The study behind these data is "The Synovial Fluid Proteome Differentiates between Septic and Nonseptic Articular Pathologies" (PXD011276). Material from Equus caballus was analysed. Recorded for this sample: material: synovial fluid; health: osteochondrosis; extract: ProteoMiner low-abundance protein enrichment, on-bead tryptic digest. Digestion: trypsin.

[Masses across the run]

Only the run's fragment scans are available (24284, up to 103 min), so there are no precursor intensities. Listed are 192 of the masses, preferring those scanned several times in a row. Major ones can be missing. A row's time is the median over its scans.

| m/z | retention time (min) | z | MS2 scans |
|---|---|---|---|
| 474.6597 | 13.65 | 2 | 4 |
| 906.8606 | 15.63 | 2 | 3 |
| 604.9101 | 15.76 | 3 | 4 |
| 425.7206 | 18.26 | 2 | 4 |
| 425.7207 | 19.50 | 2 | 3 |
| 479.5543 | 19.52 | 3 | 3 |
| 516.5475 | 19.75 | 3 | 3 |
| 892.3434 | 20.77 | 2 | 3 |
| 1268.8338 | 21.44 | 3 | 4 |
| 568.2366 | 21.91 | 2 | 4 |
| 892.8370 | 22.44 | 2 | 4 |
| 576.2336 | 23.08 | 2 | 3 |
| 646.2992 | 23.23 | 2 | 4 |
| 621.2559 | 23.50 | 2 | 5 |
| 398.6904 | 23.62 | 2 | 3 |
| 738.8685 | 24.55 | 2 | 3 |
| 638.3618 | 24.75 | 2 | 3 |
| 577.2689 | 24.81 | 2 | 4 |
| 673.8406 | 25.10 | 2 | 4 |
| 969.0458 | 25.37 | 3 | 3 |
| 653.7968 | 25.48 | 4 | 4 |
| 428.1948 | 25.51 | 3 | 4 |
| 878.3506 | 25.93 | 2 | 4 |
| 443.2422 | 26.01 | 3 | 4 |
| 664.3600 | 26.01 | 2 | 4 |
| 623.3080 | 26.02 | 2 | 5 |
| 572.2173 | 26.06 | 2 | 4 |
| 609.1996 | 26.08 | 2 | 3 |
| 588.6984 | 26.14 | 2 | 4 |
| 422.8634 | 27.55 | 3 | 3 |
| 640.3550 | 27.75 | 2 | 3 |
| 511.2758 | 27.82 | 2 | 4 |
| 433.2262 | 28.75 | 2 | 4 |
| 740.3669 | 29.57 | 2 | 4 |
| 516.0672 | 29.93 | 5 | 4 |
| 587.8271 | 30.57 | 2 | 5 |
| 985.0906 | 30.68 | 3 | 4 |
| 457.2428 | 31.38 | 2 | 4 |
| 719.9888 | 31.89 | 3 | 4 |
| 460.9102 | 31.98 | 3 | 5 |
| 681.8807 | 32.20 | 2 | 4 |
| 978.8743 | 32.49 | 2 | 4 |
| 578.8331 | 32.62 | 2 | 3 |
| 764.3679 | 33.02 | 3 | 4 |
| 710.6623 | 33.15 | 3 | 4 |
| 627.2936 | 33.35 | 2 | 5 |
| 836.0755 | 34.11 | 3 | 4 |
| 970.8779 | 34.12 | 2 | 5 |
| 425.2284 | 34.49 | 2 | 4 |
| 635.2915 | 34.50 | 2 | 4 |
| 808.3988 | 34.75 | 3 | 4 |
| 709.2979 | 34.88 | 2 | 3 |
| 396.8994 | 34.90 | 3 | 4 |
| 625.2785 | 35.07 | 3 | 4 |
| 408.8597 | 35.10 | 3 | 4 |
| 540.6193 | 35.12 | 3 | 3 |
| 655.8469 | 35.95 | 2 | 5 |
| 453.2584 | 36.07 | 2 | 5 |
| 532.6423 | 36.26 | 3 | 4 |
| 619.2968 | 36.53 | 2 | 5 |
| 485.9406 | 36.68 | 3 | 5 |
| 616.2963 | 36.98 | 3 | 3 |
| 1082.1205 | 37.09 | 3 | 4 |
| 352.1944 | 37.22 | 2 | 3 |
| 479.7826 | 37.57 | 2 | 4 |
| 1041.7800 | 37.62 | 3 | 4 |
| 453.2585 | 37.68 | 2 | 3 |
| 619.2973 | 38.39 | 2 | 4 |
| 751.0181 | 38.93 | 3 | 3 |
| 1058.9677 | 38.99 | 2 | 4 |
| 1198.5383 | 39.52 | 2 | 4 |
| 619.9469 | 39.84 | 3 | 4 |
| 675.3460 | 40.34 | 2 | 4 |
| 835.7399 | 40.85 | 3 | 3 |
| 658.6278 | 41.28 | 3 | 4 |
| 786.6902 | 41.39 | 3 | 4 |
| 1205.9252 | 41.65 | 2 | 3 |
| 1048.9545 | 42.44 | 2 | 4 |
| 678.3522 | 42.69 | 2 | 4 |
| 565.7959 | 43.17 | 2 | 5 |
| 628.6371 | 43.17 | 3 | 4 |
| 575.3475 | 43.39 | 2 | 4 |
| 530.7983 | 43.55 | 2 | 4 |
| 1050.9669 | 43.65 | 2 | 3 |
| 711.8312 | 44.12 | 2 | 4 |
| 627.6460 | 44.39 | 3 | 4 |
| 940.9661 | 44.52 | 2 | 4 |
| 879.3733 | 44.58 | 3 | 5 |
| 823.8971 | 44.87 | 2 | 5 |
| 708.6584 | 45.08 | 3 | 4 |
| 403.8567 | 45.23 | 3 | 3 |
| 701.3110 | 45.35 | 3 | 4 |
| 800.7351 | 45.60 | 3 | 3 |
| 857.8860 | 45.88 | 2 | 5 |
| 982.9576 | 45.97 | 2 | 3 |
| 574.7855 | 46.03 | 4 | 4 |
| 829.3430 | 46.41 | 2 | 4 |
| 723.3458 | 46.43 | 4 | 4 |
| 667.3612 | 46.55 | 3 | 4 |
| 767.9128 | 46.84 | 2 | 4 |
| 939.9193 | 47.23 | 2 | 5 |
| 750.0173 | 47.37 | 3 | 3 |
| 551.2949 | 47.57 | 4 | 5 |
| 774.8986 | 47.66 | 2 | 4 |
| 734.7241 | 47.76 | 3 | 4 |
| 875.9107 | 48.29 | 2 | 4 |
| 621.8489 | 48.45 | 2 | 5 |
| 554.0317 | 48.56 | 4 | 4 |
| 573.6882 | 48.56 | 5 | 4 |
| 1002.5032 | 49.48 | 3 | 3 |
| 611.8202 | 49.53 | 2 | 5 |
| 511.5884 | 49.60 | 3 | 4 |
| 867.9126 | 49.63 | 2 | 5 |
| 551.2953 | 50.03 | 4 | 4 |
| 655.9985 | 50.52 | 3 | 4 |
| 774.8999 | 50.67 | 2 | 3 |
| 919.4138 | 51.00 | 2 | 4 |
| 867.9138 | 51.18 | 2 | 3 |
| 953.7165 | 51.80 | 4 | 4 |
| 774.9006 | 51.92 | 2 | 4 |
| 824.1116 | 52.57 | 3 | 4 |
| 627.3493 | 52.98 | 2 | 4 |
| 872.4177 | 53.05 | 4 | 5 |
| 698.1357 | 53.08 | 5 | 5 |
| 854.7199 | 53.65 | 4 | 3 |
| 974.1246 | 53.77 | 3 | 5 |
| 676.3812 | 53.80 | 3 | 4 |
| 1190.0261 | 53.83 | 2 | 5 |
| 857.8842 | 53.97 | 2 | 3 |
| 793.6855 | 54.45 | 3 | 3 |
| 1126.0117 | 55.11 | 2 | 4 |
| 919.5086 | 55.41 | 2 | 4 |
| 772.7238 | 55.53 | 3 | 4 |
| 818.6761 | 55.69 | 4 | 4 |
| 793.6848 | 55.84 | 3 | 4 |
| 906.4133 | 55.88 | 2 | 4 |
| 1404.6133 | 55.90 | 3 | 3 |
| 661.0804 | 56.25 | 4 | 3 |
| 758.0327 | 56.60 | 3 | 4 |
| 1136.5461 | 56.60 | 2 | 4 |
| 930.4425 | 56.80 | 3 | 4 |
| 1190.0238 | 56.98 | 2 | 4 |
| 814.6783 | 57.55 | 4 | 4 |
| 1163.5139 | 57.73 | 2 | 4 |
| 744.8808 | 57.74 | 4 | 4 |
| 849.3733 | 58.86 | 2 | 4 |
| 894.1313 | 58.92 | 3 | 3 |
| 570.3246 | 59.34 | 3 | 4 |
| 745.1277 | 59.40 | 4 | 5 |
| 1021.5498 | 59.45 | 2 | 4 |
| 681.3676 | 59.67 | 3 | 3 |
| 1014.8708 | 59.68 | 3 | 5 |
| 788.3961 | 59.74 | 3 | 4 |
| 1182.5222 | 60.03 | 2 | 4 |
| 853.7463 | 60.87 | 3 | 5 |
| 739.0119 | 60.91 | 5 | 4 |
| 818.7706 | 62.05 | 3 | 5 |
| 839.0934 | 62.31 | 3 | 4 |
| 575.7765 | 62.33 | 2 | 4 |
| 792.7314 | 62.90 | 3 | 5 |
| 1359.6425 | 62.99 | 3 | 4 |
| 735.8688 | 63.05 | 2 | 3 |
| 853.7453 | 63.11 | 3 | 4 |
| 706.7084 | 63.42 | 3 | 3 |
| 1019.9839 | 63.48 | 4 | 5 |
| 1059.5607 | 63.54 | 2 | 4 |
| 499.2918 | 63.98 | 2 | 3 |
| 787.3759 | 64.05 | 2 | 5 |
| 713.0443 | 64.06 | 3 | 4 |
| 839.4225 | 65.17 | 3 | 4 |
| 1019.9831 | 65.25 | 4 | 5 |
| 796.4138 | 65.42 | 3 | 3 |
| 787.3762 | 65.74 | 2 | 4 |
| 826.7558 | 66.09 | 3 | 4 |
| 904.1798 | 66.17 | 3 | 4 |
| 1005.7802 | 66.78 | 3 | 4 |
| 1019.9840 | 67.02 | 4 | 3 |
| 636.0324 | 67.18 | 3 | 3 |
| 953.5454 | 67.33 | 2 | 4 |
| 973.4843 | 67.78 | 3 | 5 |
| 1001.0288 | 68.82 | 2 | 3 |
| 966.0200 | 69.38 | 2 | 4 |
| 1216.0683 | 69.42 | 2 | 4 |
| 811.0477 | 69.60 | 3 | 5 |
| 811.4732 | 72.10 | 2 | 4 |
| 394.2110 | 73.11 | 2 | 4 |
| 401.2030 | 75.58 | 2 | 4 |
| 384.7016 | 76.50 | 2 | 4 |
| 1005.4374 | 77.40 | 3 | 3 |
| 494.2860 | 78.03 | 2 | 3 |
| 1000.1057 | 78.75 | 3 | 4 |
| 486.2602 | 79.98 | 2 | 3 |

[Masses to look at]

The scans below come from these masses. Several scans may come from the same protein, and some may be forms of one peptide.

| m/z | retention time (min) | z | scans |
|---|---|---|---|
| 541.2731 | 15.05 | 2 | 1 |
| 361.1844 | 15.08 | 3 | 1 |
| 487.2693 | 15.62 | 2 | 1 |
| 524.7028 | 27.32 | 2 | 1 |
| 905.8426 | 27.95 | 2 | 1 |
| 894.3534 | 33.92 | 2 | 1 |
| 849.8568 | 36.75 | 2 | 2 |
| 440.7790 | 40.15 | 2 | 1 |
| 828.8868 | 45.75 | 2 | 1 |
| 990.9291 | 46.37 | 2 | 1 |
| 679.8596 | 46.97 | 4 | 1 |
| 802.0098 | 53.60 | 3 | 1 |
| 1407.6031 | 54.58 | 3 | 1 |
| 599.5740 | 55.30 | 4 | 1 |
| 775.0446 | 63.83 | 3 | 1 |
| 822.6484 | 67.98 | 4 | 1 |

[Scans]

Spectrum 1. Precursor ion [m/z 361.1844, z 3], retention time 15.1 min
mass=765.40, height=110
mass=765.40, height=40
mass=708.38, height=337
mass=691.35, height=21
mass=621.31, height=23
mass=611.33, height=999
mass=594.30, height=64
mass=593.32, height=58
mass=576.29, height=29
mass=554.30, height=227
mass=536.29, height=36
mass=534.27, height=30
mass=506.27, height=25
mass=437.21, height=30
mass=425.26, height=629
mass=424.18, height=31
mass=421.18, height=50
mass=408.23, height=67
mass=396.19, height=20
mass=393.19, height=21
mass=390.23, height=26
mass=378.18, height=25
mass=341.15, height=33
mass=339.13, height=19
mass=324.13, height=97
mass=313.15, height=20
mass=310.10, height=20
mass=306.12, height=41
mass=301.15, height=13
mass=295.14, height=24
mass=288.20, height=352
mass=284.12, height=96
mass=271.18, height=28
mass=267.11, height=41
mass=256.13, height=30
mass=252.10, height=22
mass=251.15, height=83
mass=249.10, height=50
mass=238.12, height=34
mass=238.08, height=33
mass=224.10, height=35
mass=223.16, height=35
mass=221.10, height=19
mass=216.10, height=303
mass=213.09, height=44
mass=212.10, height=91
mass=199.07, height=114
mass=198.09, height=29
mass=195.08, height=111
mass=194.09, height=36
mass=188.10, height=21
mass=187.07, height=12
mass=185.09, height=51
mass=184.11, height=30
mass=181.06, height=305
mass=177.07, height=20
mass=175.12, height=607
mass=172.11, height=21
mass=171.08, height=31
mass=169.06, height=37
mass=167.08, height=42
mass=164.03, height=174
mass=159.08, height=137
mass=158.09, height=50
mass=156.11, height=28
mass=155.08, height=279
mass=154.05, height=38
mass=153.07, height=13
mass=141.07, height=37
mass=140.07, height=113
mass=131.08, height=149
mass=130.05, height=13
Suggested sequence: SQTGPGEHLR
P(correct): 0.99
Source protein: Thrombospondin-4 (THBS4, F7E0P3)
Fragment assignments: [(131.08, "int. TG-CO"), (141.07, "int. TG-H2O"), (155.08, "int. GP"), (158.09, "y1-NH3"), (159.08, "int. TG"), (169.06, "int. GE-H2O"), (175.12, "y1"), (187.07, "int. GE"), (188.10, "a2"), (198.09, "b2-H2O"), (199.07, "b2-NH3"), (212.10, "int. GPG"), (216.10, "b2"), (223.16, "int. HL-CO"), (238.12, "int. TGP-H2O"), (249.10, "int. EH-H2O"), (251.15, "int. HL"), (256.13, "int. TGP"), (267.11, "int. EH"), (271.18, "y2-NH3"), (284.12, "int. PGE"), (288.20, "y2"), (306.12, "int. GEH-H2O"), (313.15, "int. TGPG"), (324.13, "int. GEH"), (341.15, "int. GPGE"), (408.23, "y3-NH3"), (421.18, "int. PGEH"), (425.26, "y3"), (437.21, "int. GEHL"), (534.27, "int. PGEHL"), (536.29, "y4-H2O"), (554.30, "y4"), (593.32, "y5-H2O"), (594.30, "y5-NH3"), (611.33, "y5"), (691.35, "y6-NH3"), (708.38, "y6"), (765.40, "y7")]

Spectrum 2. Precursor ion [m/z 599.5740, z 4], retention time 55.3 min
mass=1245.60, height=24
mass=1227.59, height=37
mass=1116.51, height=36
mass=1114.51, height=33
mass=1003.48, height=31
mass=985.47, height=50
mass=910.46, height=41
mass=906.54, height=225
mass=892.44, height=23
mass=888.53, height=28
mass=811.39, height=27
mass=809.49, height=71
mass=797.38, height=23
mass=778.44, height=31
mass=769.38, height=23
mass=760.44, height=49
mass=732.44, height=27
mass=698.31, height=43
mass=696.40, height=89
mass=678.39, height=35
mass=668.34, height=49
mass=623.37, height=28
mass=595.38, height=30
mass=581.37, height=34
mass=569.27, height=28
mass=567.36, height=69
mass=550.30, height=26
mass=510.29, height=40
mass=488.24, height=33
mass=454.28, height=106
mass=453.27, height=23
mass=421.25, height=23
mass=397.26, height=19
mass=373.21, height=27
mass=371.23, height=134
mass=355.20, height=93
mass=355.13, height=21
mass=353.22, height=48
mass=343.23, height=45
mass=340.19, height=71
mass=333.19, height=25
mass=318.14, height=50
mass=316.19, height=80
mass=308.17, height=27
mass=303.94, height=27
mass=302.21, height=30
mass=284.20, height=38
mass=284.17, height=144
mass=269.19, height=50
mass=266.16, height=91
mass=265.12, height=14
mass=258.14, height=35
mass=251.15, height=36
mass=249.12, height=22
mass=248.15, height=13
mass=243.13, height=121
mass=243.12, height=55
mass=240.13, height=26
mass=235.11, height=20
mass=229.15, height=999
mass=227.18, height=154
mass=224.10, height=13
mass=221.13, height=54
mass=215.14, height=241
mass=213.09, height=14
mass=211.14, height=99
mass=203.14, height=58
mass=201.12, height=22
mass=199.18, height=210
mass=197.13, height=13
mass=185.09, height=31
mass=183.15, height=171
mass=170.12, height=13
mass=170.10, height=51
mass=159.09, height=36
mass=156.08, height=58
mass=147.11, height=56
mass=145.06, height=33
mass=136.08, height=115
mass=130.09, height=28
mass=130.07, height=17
Suggested sequence: IEGSSSHLVTFSMLPLEIGLHK
P(correct): 0.99
Source protein: Complement C5 (C5, A0A9L0RMF3)
Fragment assignments: [(130.09, "y1-NH3"), (147.11, "y1"), (215.14, "a2"), (243.13, "b2"), (266.16, "y2-H2O"), (284.17, "y2"), (284.20, "int. IGL"), (308.17, "int. GLH"), (340.19, "int. PLE"), (397.26, "y3"), (421.25, "int. IGLH"), (453.27, "int. LPLE"), (454.28, "y4"), (510.29, "int. PLEIG"), (567.36, "y5"), (623.37, "int. PLEIGL"), (678.39, "y6-H2O"), (696.40, "y6"), (698.31, "b7"), (809.49, "y7"), (811.39, "b8"), (888.53, "y8-H2O"), (892.44, "b9-H2O"), (906.54, "y8"), (910.46, "b9"), (1227.59, "b12-H2O"), (1245.60, "b12")]

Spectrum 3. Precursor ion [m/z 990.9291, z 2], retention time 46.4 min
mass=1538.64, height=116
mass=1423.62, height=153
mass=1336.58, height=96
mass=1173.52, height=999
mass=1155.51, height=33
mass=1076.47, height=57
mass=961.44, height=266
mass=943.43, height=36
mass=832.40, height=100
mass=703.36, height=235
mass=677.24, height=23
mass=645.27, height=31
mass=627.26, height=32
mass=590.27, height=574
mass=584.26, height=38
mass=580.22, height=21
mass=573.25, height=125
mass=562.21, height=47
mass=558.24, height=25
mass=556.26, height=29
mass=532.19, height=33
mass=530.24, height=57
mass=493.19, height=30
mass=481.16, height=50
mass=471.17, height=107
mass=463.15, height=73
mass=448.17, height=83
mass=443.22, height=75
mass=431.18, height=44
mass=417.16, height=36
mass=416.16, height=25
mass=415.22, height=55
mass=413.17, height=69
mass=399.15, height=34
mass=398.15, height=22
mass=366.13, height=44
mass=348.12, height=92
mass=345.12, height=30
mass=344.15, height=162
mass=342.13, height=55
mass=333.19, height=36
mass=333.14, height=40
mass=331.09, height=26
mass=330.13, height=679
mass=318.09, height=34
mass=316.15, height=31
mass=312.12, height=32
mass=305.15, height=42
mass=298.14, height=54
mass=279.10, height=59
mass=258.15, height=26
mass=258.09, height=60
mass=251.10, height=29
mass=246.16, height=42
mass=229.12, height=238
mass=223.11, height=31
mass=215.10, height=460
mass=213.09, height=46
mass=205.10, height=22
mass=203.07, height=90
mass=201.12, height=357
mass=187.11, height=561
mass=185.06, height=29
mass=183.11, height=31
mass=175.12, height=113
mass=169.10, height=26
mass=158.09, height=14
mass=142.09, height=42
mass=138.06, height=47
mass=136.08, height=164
Suggested sequence: DVDIDSYPDEELPC(+57.02)SAR
P(correct): 0.99
Source protein: Thrombospondin-4 (THBS4, F7E0P3)
Fragment assignments: [(136.08, "Imm-Y"), (158.09, "y1-NH3"), (175.12, "y1"), (185.06, "int. DS-H2O"), (187.11, "a2"), (201.12, "int. DI-CO"), (203.07, "int. DS"), (213.09, "int. PD"), (215.10, "b2"), (223.11, "int. SY-CO"), (229.12, "int. DI"), (246.16, "y2"), (251.10, "int. SY"), (258.09, "int. PC(+57.02)"), (298.14, "int. IDS-H2O"), (312.12, "b3-H2O"), (316.15, "int. IDS"), (330.13, "b3"), (333.19, "y3"), (342.13, "int. PDE"), (344.15, "int. DID"), (345.12, "int. PC(+57.02)S"), (348.12, "int. DSY-H2O"), (366.13, "int. DSY"), (415.22, "a4"), (416.16, "int. PC(+57.02)SA"), (431.18, "int. DIDS"), (443.22, "b4"), (471.17, "int. PDEE"), (558.24, "b5"), (573.25, "y5-NH3"), (584.26, "int. PDEEL"), (590.27, "y5"), (627.26, "b6-H2O"), (645.27, "b6"), (703.36, "y6"), (832.40, "y7"), (943.43, "y8-H2O"), (961.44, "y8"), (1076.47, "y9"), (1155.51, "y10-H2O"), (1173.52, "y10"), (1336.58, "y11"), (1423.62, "y12"), (1538.64, "y13")]

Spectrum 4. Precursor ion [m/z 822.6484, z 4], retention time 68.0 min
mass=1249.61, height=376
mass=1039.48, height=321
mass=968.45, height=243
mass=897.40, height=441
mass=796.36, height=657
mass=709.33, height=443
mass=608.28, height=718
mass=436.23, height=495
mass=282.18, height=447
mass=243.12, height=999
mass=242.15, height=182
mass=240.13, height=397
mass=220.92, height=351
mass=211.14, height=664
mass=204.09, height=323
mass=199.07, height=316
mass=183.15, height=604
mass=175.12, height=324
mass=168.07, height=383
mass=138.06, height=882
Suggested sequence: GSLFQVASLQDC(+57.02)FLQQSEPLAATSTGDFNR
P(correct): 0.90
Source protein: Thrombospondin-4 (THBS4, F7E0P3)
Fragment assignments: [(175.12, "y1"), (183.15, "int. PL-CO"), (211.14, "int. PL"), (240.13, "b3-H2O"), (242.15, "int. LQ"), (282.18, "int. PLA"), (436.23, "y3"), (608.28, "y5"), (709.33, "y6"), (796.36, "y7"), (897.40, "y8"), (968.45, "y9"), (1039.48, "y10"), (1249.61, "y12")]

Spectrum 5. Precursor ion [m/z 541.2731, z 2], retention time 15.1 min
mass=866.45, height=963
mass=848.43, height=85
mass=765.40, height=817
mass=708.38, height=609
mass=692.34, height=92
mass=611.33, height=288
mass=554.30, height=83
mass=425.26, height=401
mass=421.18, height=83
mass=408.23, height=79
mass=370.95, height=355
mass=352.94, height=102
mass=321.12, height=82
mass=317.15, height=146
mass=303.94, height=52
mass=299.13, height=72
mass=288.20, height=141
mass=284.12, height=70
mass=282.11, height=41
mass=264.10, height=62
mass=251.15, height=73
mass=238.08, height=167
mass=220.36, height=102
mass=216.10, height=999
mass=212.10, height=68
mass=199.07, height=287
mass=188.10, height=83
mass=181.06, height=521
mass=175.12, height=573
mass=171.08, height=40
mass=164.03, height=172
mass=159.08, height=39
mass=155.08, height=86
The same neutral mass as scan 1, at another charge and at about the same time. Recurring here: scan 1's b2, y1, y2, y3, y4, y5, y6 and y7.
Suggested sequence: SQTGPGEHLR
P(correct): 0.99
Source protein: Thrombospondin-4 (THBS4, F7E0P3)
Fragment assignments: [(155.08, "int. GP"), (159.08, "int. TG"), (175.12, "y1"), (188.10, "a2"), (199.07, "b2-NH3"), (212.10, "int. GPG"), (216.10, "b2"), (251.15, "int. HL"), (284.12, "int. PGE"), (288.20, "y2"), (299.13, "b3-H2O"), (317.15, "b3"), (408.23, "y3-NH3"), (421.18, "int. PGEH"), (425.26, "y3"), (554.30, "y4"), (611.33, "y5"), (708.38, "y6"), (765.40, "y7"), (848.43, "y8-H2O"), (866.45, "y8")]

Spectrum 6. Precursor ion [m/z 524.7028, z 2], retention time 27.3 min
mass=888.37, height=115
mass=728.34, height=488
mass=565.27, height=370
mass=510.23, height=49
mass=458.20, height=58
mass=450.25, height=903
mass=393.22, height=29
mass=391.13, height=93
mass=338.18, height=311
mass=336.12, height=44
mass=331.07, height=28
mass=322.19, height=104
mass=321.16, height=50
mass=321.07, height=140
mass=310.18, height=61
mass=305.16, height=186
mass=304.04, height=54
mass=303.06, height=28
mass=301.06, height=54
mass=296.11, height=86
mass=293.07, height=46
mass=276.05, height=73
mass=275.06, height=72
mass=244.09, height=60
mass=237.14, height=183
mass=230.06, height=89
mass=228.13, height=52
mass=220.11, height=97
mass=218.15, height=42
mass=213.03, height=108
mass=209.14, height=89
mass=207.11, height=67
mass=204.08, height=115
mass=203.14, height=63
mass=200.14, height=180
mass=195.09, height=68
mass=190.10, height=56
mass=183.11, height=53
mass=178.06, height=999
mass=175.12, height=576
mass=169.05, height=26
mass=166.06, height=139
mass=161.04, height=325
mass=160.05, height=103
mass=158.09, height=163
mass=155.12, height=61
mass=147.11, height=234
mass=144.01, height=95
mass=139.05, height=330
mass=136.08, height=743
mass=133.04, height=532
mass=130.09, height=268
Suggested sequence: C(+57.02)C(+57.02)YDGAFR
P(correct): 0.99
Source protein: Complement C5 (C5, A0A9L0RMF3)
Fragment assignments: [(133.04, "a1"), (136.08, "Imm-Y"), (158.09, "y1-NH3"), (175.12, "y1"), (244.09, "int. DGA"), (293.07, "a2"), (303.06, "b2-H2O"), (305.16, "y2-NH3"), (321.07, "b2"), (322.19, "y2"), (336.12, "int. YDG"), (393.22, "y3"), (450.25, "y4"), (565.27, "y5"), (728.34, "y6"), (888.37, "y7")]

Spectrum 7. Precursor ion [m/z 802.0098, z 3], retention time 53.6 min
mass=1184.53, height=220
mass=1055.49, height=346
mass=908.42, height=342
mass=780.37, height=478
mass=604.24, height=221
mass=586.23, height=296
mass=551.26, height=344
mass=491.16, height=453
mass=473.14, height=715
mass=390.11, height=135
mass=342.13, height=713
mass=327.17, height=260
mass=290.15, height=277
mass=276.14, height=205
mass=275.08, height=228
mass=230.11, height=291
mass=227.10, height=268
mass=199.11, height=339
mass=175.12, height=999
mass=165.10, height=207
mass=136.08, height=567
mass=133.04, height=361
Suggested sequence: C(+57.02)NDTIPEDFQEFQTQNFDR
P(correct): 0.99
Source protein: Thrombospondin-4 (THBS4, F7E0P3)
Fragment assignments: [(133.04, "a1"), (175.12, "y1"), (199.11, "int. PE-CO"), (227.10, "int. PE"), (230.11, "int. QT"), (275.08, "b2"), (276.14, "y4^2+"), (290.15, "y2"), (342.13, "int. PED"), (390.11, "b3"), (473.14, "b4-H2O"), (491.16, "b4"), (551.26, "y4"), (586.23, "b5-H2O"), (604.24, "b5"), (780.37, "y6"), (908.42, "y7"), (1055.49, "y8"), (1184.53, "y9")]

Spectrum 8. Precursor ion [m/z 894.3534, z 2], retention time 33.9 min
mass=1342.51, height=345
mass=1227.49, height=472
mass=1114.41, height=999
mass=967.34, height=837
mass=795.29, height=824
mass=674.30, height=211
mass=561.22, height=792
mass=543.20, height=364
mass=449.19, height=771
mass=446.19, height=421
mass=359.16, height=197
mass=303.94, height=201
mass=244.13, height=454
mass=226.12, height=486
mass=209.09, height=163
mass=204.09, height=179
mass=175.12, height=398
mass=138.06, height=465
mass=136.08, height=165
Suggested sequence: N(+0.98)SDKDIFGDAC(+57.02)DNC(+57.02)R
P(correct): 0.98
Source protein: Thrombospondin-4 (THBS4, F7E0P3)
Fragment assignments: [(175.12, "y1"), (244.13, "int. DK"), (359.16, "int. DKD"), (446.19, "b4"), (449.19, "y3"), (543.20, "b5-H2O"), (561.22, "b5"), (674.30, "b6"), (795.29, "y6"), (967.34, "y8"), (1114.41, "y9"), (1227.49, "y10"), (1342.51, "y11")]

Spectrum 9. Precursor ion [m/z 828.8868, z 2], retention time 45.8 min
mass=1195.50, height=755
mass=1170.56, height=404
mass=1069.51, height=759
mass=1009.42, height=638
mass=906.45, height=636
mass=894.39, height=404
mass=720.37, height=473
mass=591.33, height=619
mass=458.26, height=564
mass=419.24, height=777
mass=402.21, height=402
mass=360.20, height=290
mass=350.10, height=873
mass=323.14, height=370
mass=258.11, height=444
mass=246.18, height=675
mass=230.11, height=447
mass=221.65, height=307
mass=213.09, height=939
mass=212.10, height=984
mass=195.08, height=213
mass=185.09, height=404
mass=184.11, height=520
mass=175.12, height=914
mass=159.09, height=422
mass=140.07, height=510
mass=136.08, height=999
Suggested sequence: QTEQTYWQ(+0.98)ATPFR
P(correct): 0.99
Source protein: Thrombospondin-4 (THBS4, F7E0P3)
Fragment assignments: [(136.08, "Imm-Y"), (159.09, "Imm-W"), (175.12, "y1"), (212.10, "b2-H2O"), (213.09, "b2-NH3"), (230.11, "b2"), (258.11, "int. EQ"), (402.21, "y3-NH3"), (419.24, "y3"), (591.33, "y5"), (720.37, "y6"), (906.45, "y7"), (1069.51, "y8"), (1170.56, "y9")]

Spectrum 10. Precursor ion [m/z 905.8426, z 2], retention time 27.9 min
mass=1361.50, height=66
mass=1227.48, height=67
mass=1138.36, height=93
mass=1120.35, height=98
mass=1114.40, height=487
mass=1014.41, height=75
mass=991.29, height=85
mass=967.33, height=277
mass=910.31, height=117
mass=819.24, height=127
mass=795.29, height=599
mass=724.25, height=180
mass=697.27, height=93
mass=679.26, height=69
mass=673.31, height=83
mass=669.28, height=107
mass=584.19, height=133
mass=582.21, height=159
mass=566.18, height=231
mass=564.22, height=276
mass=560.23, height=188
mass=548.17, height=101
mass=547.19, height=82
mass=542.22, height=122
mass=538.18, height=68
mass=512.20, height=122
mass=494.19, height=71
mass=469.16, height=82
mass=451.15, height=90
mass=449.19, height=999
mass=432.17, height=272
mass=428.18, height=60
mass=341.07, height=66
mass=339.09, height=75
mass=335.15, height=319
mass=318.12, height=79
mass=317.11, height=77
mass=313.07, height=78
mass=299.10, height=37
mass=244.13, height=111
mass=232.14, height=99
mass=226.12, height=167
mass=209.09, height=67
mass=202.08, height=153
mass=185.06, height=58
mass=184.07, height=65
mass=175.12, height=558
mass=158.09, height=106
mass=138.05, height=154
Relative to scan 8, this peptide measures about 22.98 Da heavier. Shared peaks include scan 8's y1, y3, y6, y8, y9 and y10. Shifted by that mass: that scan's b4 to 469.16, b5 to 584.19, b6 to 697.27.
Suggested sequence: NSDKDIFGDAC(+57.02)DNC(+57.02)R with an aluminium ion in place of three protons (+23.958 Da); the site is not settled
P(correct): 0.90
Source protein: Thrombospondin-4 (THBS4, F7E0P3)
Fragment assignments: [(158.09, "y1-NH3"), (175.12, "y1"), (184.07, "b2-H2O"), (185.06, "b2-NH3"), (202.08, "b2"), (244.13, "int. KD"), (313.07, "a3"), (318.12, "y2-NH3"), (335.15, "y2"), (341.07, "b3"), (432.17, "y3-NH3"), (449.19, "y3"), (451.15, "b4-H2O"), (469.16, "b4"), (547.19, "y4-NH3"), (564.22, "y4"), (566.18, "b5-H2O"), (584.19, "b5"), (669.28, "a6"), (679.26, "b6-H2O"), (697.27, "b6"), (724.25, "y5"), (795.29, "y6"), (910.31, "y7"), (967.33, "y8"), (1114.40, "y9"), (1227.48, "y10")]

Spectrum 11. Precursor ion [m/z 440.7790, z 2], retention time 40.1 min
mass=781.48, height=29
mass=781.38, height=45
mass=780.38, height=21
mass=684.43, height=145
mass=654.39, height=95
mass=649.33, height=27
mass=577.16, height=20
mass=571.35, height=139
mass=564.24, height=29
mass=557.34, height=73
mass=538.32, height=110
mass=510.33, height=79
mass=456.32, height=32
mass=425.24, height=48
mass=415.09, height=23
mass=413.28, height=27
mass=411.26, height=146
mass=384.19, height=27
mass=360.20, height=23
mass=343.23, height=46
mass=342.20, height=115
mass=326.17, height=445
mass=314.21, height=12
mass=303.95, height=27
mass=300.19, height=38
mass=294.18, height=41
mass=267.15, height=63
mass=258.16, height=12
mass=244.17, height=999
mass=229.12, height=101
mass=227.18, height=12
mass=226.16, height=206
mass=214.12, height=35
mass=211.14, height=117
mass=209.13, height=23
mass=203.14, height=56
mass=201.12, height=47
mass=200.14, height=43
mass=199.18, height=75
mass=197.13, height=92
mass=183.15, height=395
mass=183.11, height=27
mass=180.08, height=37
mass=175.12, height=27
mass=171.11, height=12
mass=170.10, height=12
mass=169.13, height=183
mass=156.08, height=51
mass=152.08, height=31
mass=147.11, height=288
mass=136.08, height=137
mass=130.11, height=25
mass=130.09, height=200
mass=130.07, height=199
Suggested sequence: VPLDLVPK
P(correct): 0.99
Source protein: Complement C5 (C5, A0A9L0RMF3)
Fragment assignments: [(130.09, "y1-NH3"), (147.11, "y1"), (169.13, "a2"), (183.15, "int. PL-CO"), (197.13, "b2"), (201.12, "int. LD-CO"), (211.14, "int. PL"), (226.16, "y2-H2O"), (229.12, "int. LD"), (244.17, "y2"), (326.17, "int. PLD"), (342.20, "int. LDL"), (343.23, "y3"), (425.24, "b4"), (456.32, "y4"), (510.33, "a5"), (538.32, "b5"), (571.35, "y5"), (684.43, "y6"), (781.48, "y7")]

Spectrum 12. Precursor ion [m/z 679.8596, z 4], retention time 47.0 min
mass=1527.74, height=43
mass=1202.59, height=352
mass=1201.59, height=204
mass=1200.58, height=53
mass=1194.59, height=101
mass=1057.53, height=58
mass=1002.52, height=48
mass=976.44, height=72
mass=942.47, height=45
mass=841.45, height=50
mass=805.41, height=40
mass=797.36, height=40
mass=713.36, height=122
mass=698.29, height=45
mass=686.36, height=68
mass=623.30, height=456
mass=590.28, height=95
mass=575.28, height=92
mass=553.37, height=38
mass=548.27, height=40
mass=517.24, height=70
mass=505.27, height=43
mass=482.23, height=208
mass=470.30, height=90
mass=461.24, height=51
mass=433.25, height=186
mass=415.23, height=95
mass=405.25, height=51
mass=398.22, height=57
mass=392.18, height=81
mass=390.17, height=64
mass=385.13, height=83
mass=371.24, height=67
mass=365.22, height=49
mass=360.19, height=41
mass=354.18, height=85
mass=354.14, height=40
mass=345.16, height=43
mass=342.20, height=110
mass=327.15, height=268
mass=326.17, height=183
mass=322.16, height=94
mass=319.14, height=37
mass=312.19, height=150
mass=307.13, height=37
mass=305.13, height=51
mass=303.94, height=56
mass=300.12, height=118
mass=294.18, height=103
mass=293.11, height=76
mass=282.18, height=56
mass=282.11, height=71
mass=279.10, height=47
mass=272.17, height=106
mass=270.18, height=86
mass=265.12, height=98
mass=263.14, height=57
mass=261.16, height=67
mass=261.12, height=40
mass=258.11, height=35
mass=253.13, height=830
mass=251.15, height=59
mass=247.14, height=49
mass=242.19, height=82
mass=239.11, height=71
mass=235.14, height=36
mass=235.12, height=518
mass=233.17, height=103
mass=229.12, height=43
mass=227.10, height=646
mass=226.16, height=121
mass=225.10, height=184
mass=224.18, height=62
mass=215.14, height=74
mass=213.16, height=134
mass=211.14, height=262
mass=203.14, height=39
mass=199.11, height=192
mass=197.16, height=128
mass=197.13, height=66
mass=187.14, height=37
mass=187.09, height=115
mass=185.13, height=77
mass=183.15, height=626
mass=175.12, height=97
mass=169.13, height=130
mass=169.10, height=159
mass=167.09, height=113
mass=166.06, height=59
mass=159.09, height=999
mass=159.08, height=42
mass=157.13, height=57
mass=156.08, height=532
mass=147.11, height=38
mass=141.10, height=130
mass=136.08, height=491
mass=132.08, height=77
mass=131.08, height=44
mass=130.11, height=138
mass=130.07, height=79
Suggested sequence: KIPITYDNGFLFIHTDKPVYTPH
P(correct): 0.99
Source protein: Complement C5 (C5, A0A9L0RMF3)
Fragment assignments: [(136.08, "Imm-Y"), (156.08, "y1"), (224.18, "b2-H2O"), (235.12, "y2-H2O"), (242.19, "b2"), (253.13, "y2"), (354.18, "y3"), (517.24, "y4"), (553.37, "b5"), (713.36, "y6"), (841.45, "y7"), (1002.52, "b9"), (1057.53, "y9"), (1194.59, "y10")]

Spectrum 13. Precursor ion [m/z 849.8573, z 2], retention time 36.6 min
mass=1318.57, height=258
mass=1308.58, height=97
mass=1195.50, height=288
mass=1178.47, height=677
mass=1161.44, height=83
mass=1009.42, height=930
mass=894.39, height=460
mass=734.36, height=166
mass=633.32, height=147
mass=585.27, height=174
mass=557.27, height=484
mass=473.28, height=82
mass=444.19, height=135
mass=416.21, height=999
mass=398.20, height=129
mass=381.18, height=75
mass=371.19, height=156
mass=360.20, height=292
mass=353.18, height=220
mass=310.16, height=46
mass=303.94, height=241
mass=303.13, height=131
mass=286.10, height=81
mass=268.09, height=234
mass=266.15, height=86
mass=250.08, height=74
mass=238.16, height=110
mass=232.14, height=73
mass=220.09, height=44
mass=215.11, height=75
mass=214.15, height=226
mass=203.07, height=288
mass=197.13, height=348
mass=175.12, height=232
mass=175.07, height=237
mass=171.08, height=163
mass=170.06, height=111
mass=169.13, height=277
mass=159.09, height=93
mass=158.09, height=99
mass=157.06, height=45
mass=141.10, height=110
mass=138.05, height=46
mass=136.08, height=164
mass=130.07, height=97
Suggested sequence: none found

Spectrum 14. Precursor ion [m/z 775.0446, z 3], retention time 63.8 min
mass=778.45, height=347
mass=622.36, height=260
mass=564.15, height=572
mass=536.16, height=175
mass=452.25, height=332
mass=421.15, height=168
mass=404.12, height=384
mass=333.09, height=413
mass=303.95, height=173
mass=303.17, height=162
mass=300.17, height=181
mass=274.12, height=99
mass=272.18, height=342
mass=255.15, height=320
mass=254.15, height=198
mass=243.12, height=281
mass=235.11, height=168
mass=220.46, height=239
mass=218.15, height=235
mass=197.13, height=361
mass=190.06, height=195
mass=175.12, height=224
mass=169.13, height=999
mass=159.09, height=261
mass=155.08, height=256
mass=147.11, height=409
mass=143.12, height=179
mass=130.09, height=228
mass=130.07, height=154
Suggested sequence: (+57.02)-C(+57.02)DAC(+57.02)PVGFSGPVLQGVGISFAK
P(correct): 0.40
Competing matches: something unlisted - 0.60
Source protein: Thrombospondin-4 (THBS4, F7E0P3), if the peptide is right
Fragment assignments: [(130.09, "y1-NH3"), (147.11, "y1"), (155.08, "int. GP"), (169.13, "int. PV-CO"), (190.06, "a1"), (197.13, "int. PV"), (218.15, "y2"), (235.11, "int. FS"), (254.15, "int. PVG"), (303.17, "y6-NH3^2+"), (333.09, "b2"), (404.12, "b3"), (452.25, "y4"), (536.16, "a4"), (564.15, "b4"), (622.36, "y6"), (778.45, "y8")]

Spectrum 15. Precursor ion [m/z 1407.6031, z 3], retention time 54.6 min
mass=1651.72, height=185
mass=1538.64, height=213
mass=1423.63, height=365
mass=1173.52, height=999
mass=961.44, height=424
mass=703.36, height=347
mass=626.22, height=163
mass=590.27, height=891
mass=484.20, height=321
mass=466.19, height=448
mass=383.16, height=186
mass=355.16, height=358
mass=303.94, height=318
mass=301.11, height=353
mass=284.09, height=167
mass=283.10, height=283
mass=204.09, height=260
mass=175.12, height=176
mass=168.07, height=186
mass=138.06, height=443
Relative to scan 3, the neutral mass is about 2239.94 Da heavier. The peaks in common include scan 3's y1, y5, y6, y8, y10, y12 and y13.
Suggested sequence: QGDVTC(+57.02)VC(+57.02)GVGWAGDGYIC(+57.02)GKDVDIDSYPDEELPC(+57.02)SAR
P(correct): 0.60
Competing matches: something unlisted - 0.40
Source protein: Thrombospondin-4 (THBS4, F7E0P3), if the peptide is right
Fragment assignments: [(175.12, "y1"), (283.10, "b3-H2O"), (284.09, "b3-NH3"), (301.11, "b3"), (383.16, "b4-NH3"), (484.20, "b5-NH3"), (590.27, "y5"), (703.36, "y6"), (961.44, "y8"), (1173.52, "y10"), (1423.63, "y12"), (1538.64, "y13"), (1651.72, "y14")]

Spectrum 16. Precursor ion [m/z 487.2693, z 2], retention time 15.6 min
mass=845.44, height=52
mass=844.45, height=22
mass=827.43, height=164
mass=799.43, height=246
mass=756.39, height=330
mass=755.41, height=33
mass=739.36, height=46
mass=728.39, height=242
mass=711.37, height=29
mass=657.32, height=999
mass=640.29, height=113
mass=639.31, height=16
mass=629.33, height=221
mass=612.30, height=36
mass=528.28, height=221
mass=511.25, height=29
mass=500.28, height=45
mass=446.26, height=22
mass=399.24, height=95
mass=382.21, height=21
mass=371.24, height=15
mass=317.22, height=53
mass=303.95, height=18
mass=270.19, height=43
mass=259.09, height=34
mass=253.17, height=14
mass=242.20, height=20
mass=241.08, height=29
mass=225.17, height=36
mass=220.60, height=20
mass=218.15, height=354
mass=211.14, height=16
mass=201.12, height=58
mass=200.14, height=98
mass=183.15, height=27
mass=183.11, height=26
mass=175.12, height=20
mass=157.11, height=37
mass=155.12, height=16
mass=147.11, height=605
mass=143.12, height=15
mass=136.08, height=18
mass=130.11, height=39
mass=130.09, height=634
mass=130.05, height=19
Suggested sequence: RIEEEVAK
P(correct): 0.98
Source protein: Complement C5 (C5, A0A9L0RMF3)
Fragment assignments: [(130.09, "y1-NH3"), (147.11, "y1"), (200.14, "y2-H2O"), (201.12, "y2-NH3"), (218.15, "y2"), (241.08, "int. EE-H2O"), (242.20, "a2"), (253.17, "b2-NH3"), (259.09, "int. EE"), (270.19, "b2"), (317.22, "y3"), (371.24, "a3"), (382.21, "b3-NH3"), (399.24, "b3"), (446.26, "y4"), (500.28, "a4"), (511.25, "b4-NH3"), (528.28, "b4"), (629.33, "a5"), (639.31, "b5-H2O"), (640.29, "b5-NH3"), (657.32, "b5"), (728.39, "a6"), (739.36, "b6-NH3"), (756.39, "b6"), (799.43, "a7"), (827.43, "b7")]

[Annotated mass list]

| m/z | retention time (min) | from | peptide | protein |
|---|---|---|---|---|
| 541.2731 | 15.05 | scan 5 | SQTGPGEHLR | THBS4 |
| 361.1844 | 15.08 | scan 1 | SQTGPGEHLR | THBS4 |
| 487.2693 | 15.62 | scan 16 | RIEEEVAK | Complement C5 (A0A9L0RMF3) |
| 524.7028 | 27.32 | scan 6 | C(+57.02)C(+57.02)YDGAFR | Complement C5 (A0A9L0RMF3) |
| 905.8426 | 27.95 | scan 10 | NSDKDIFGDAC(+57.02)DNC(+57.02)R with an aluminium ion in place of three protons (+23.958 Da); the site is not settled | THBS4 |
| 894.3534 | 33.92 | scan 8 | N(+0.98)SDKDIFGDAC(+57.02)DNC(+57.02)R | THBS4 |
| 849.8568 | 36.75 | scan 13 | unknown | - |
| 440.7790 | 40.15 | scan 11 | VPLDLVPK | Complement C5 (A0A9L0RMF3) |
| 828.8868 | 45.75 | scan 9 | QTEQTYWQ(+0.98)ATPFR | THBS4 |
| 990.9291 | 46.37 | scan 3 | DVDIDSYPDEELPC(+57.02)SAR | THBS4 |
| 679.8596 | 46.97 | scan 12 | KIPITYDNGFLFIHTDKPVYTPH | Complement C5 (A0A9L0RMF3) |
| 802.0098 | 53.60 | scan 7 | C(+57.02)NDTIPEDFQEFQTQNFDR | THBS4 |
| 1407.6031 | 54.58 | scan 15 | QGDVTC(+57.02)VC(+57.02)GVGWAGDGYIC(+57.02)GKDVDIDSYPDEELPC(+57.02)SAR (uncertain) | THBS4, if the peptide is right |
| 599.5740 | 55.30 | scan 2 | IEGSSSHLVTFSMLPLEIGLHK | Complement C5 (A0A9L0RMF3) |
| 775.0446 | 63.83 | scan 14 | (+57.02)-C(+57.02)DAC(+57.02)PVGFSGPVLQGVGISFAK (only a guess) | THBS4, if the peptide is right |
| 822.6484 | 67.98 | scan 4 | GSLFQVASLQDC(+57.02)FLQQSEPLAATSTGDFNR | THBS4 |

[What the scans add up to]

- Scans 1, 3, 4, 5, 7, 8, 9 and 10: 6 peptides of Thrombospondin-4 (THBS4, F7E0P3). These scans cover residues 192-221, 464-480, 533-547, 815-827, 841-850 and 940-958 of its 961 residues. Scans 14 and 15 may belong here too.
- Scans 2, 6, 11, 12 and 16: 5 peptides of Complement C5 (C5, A0A9L0RMF3). These scans cover residues 116-138, 682-689, 698-705, 888-909 and 963-970 of its 1679 residues.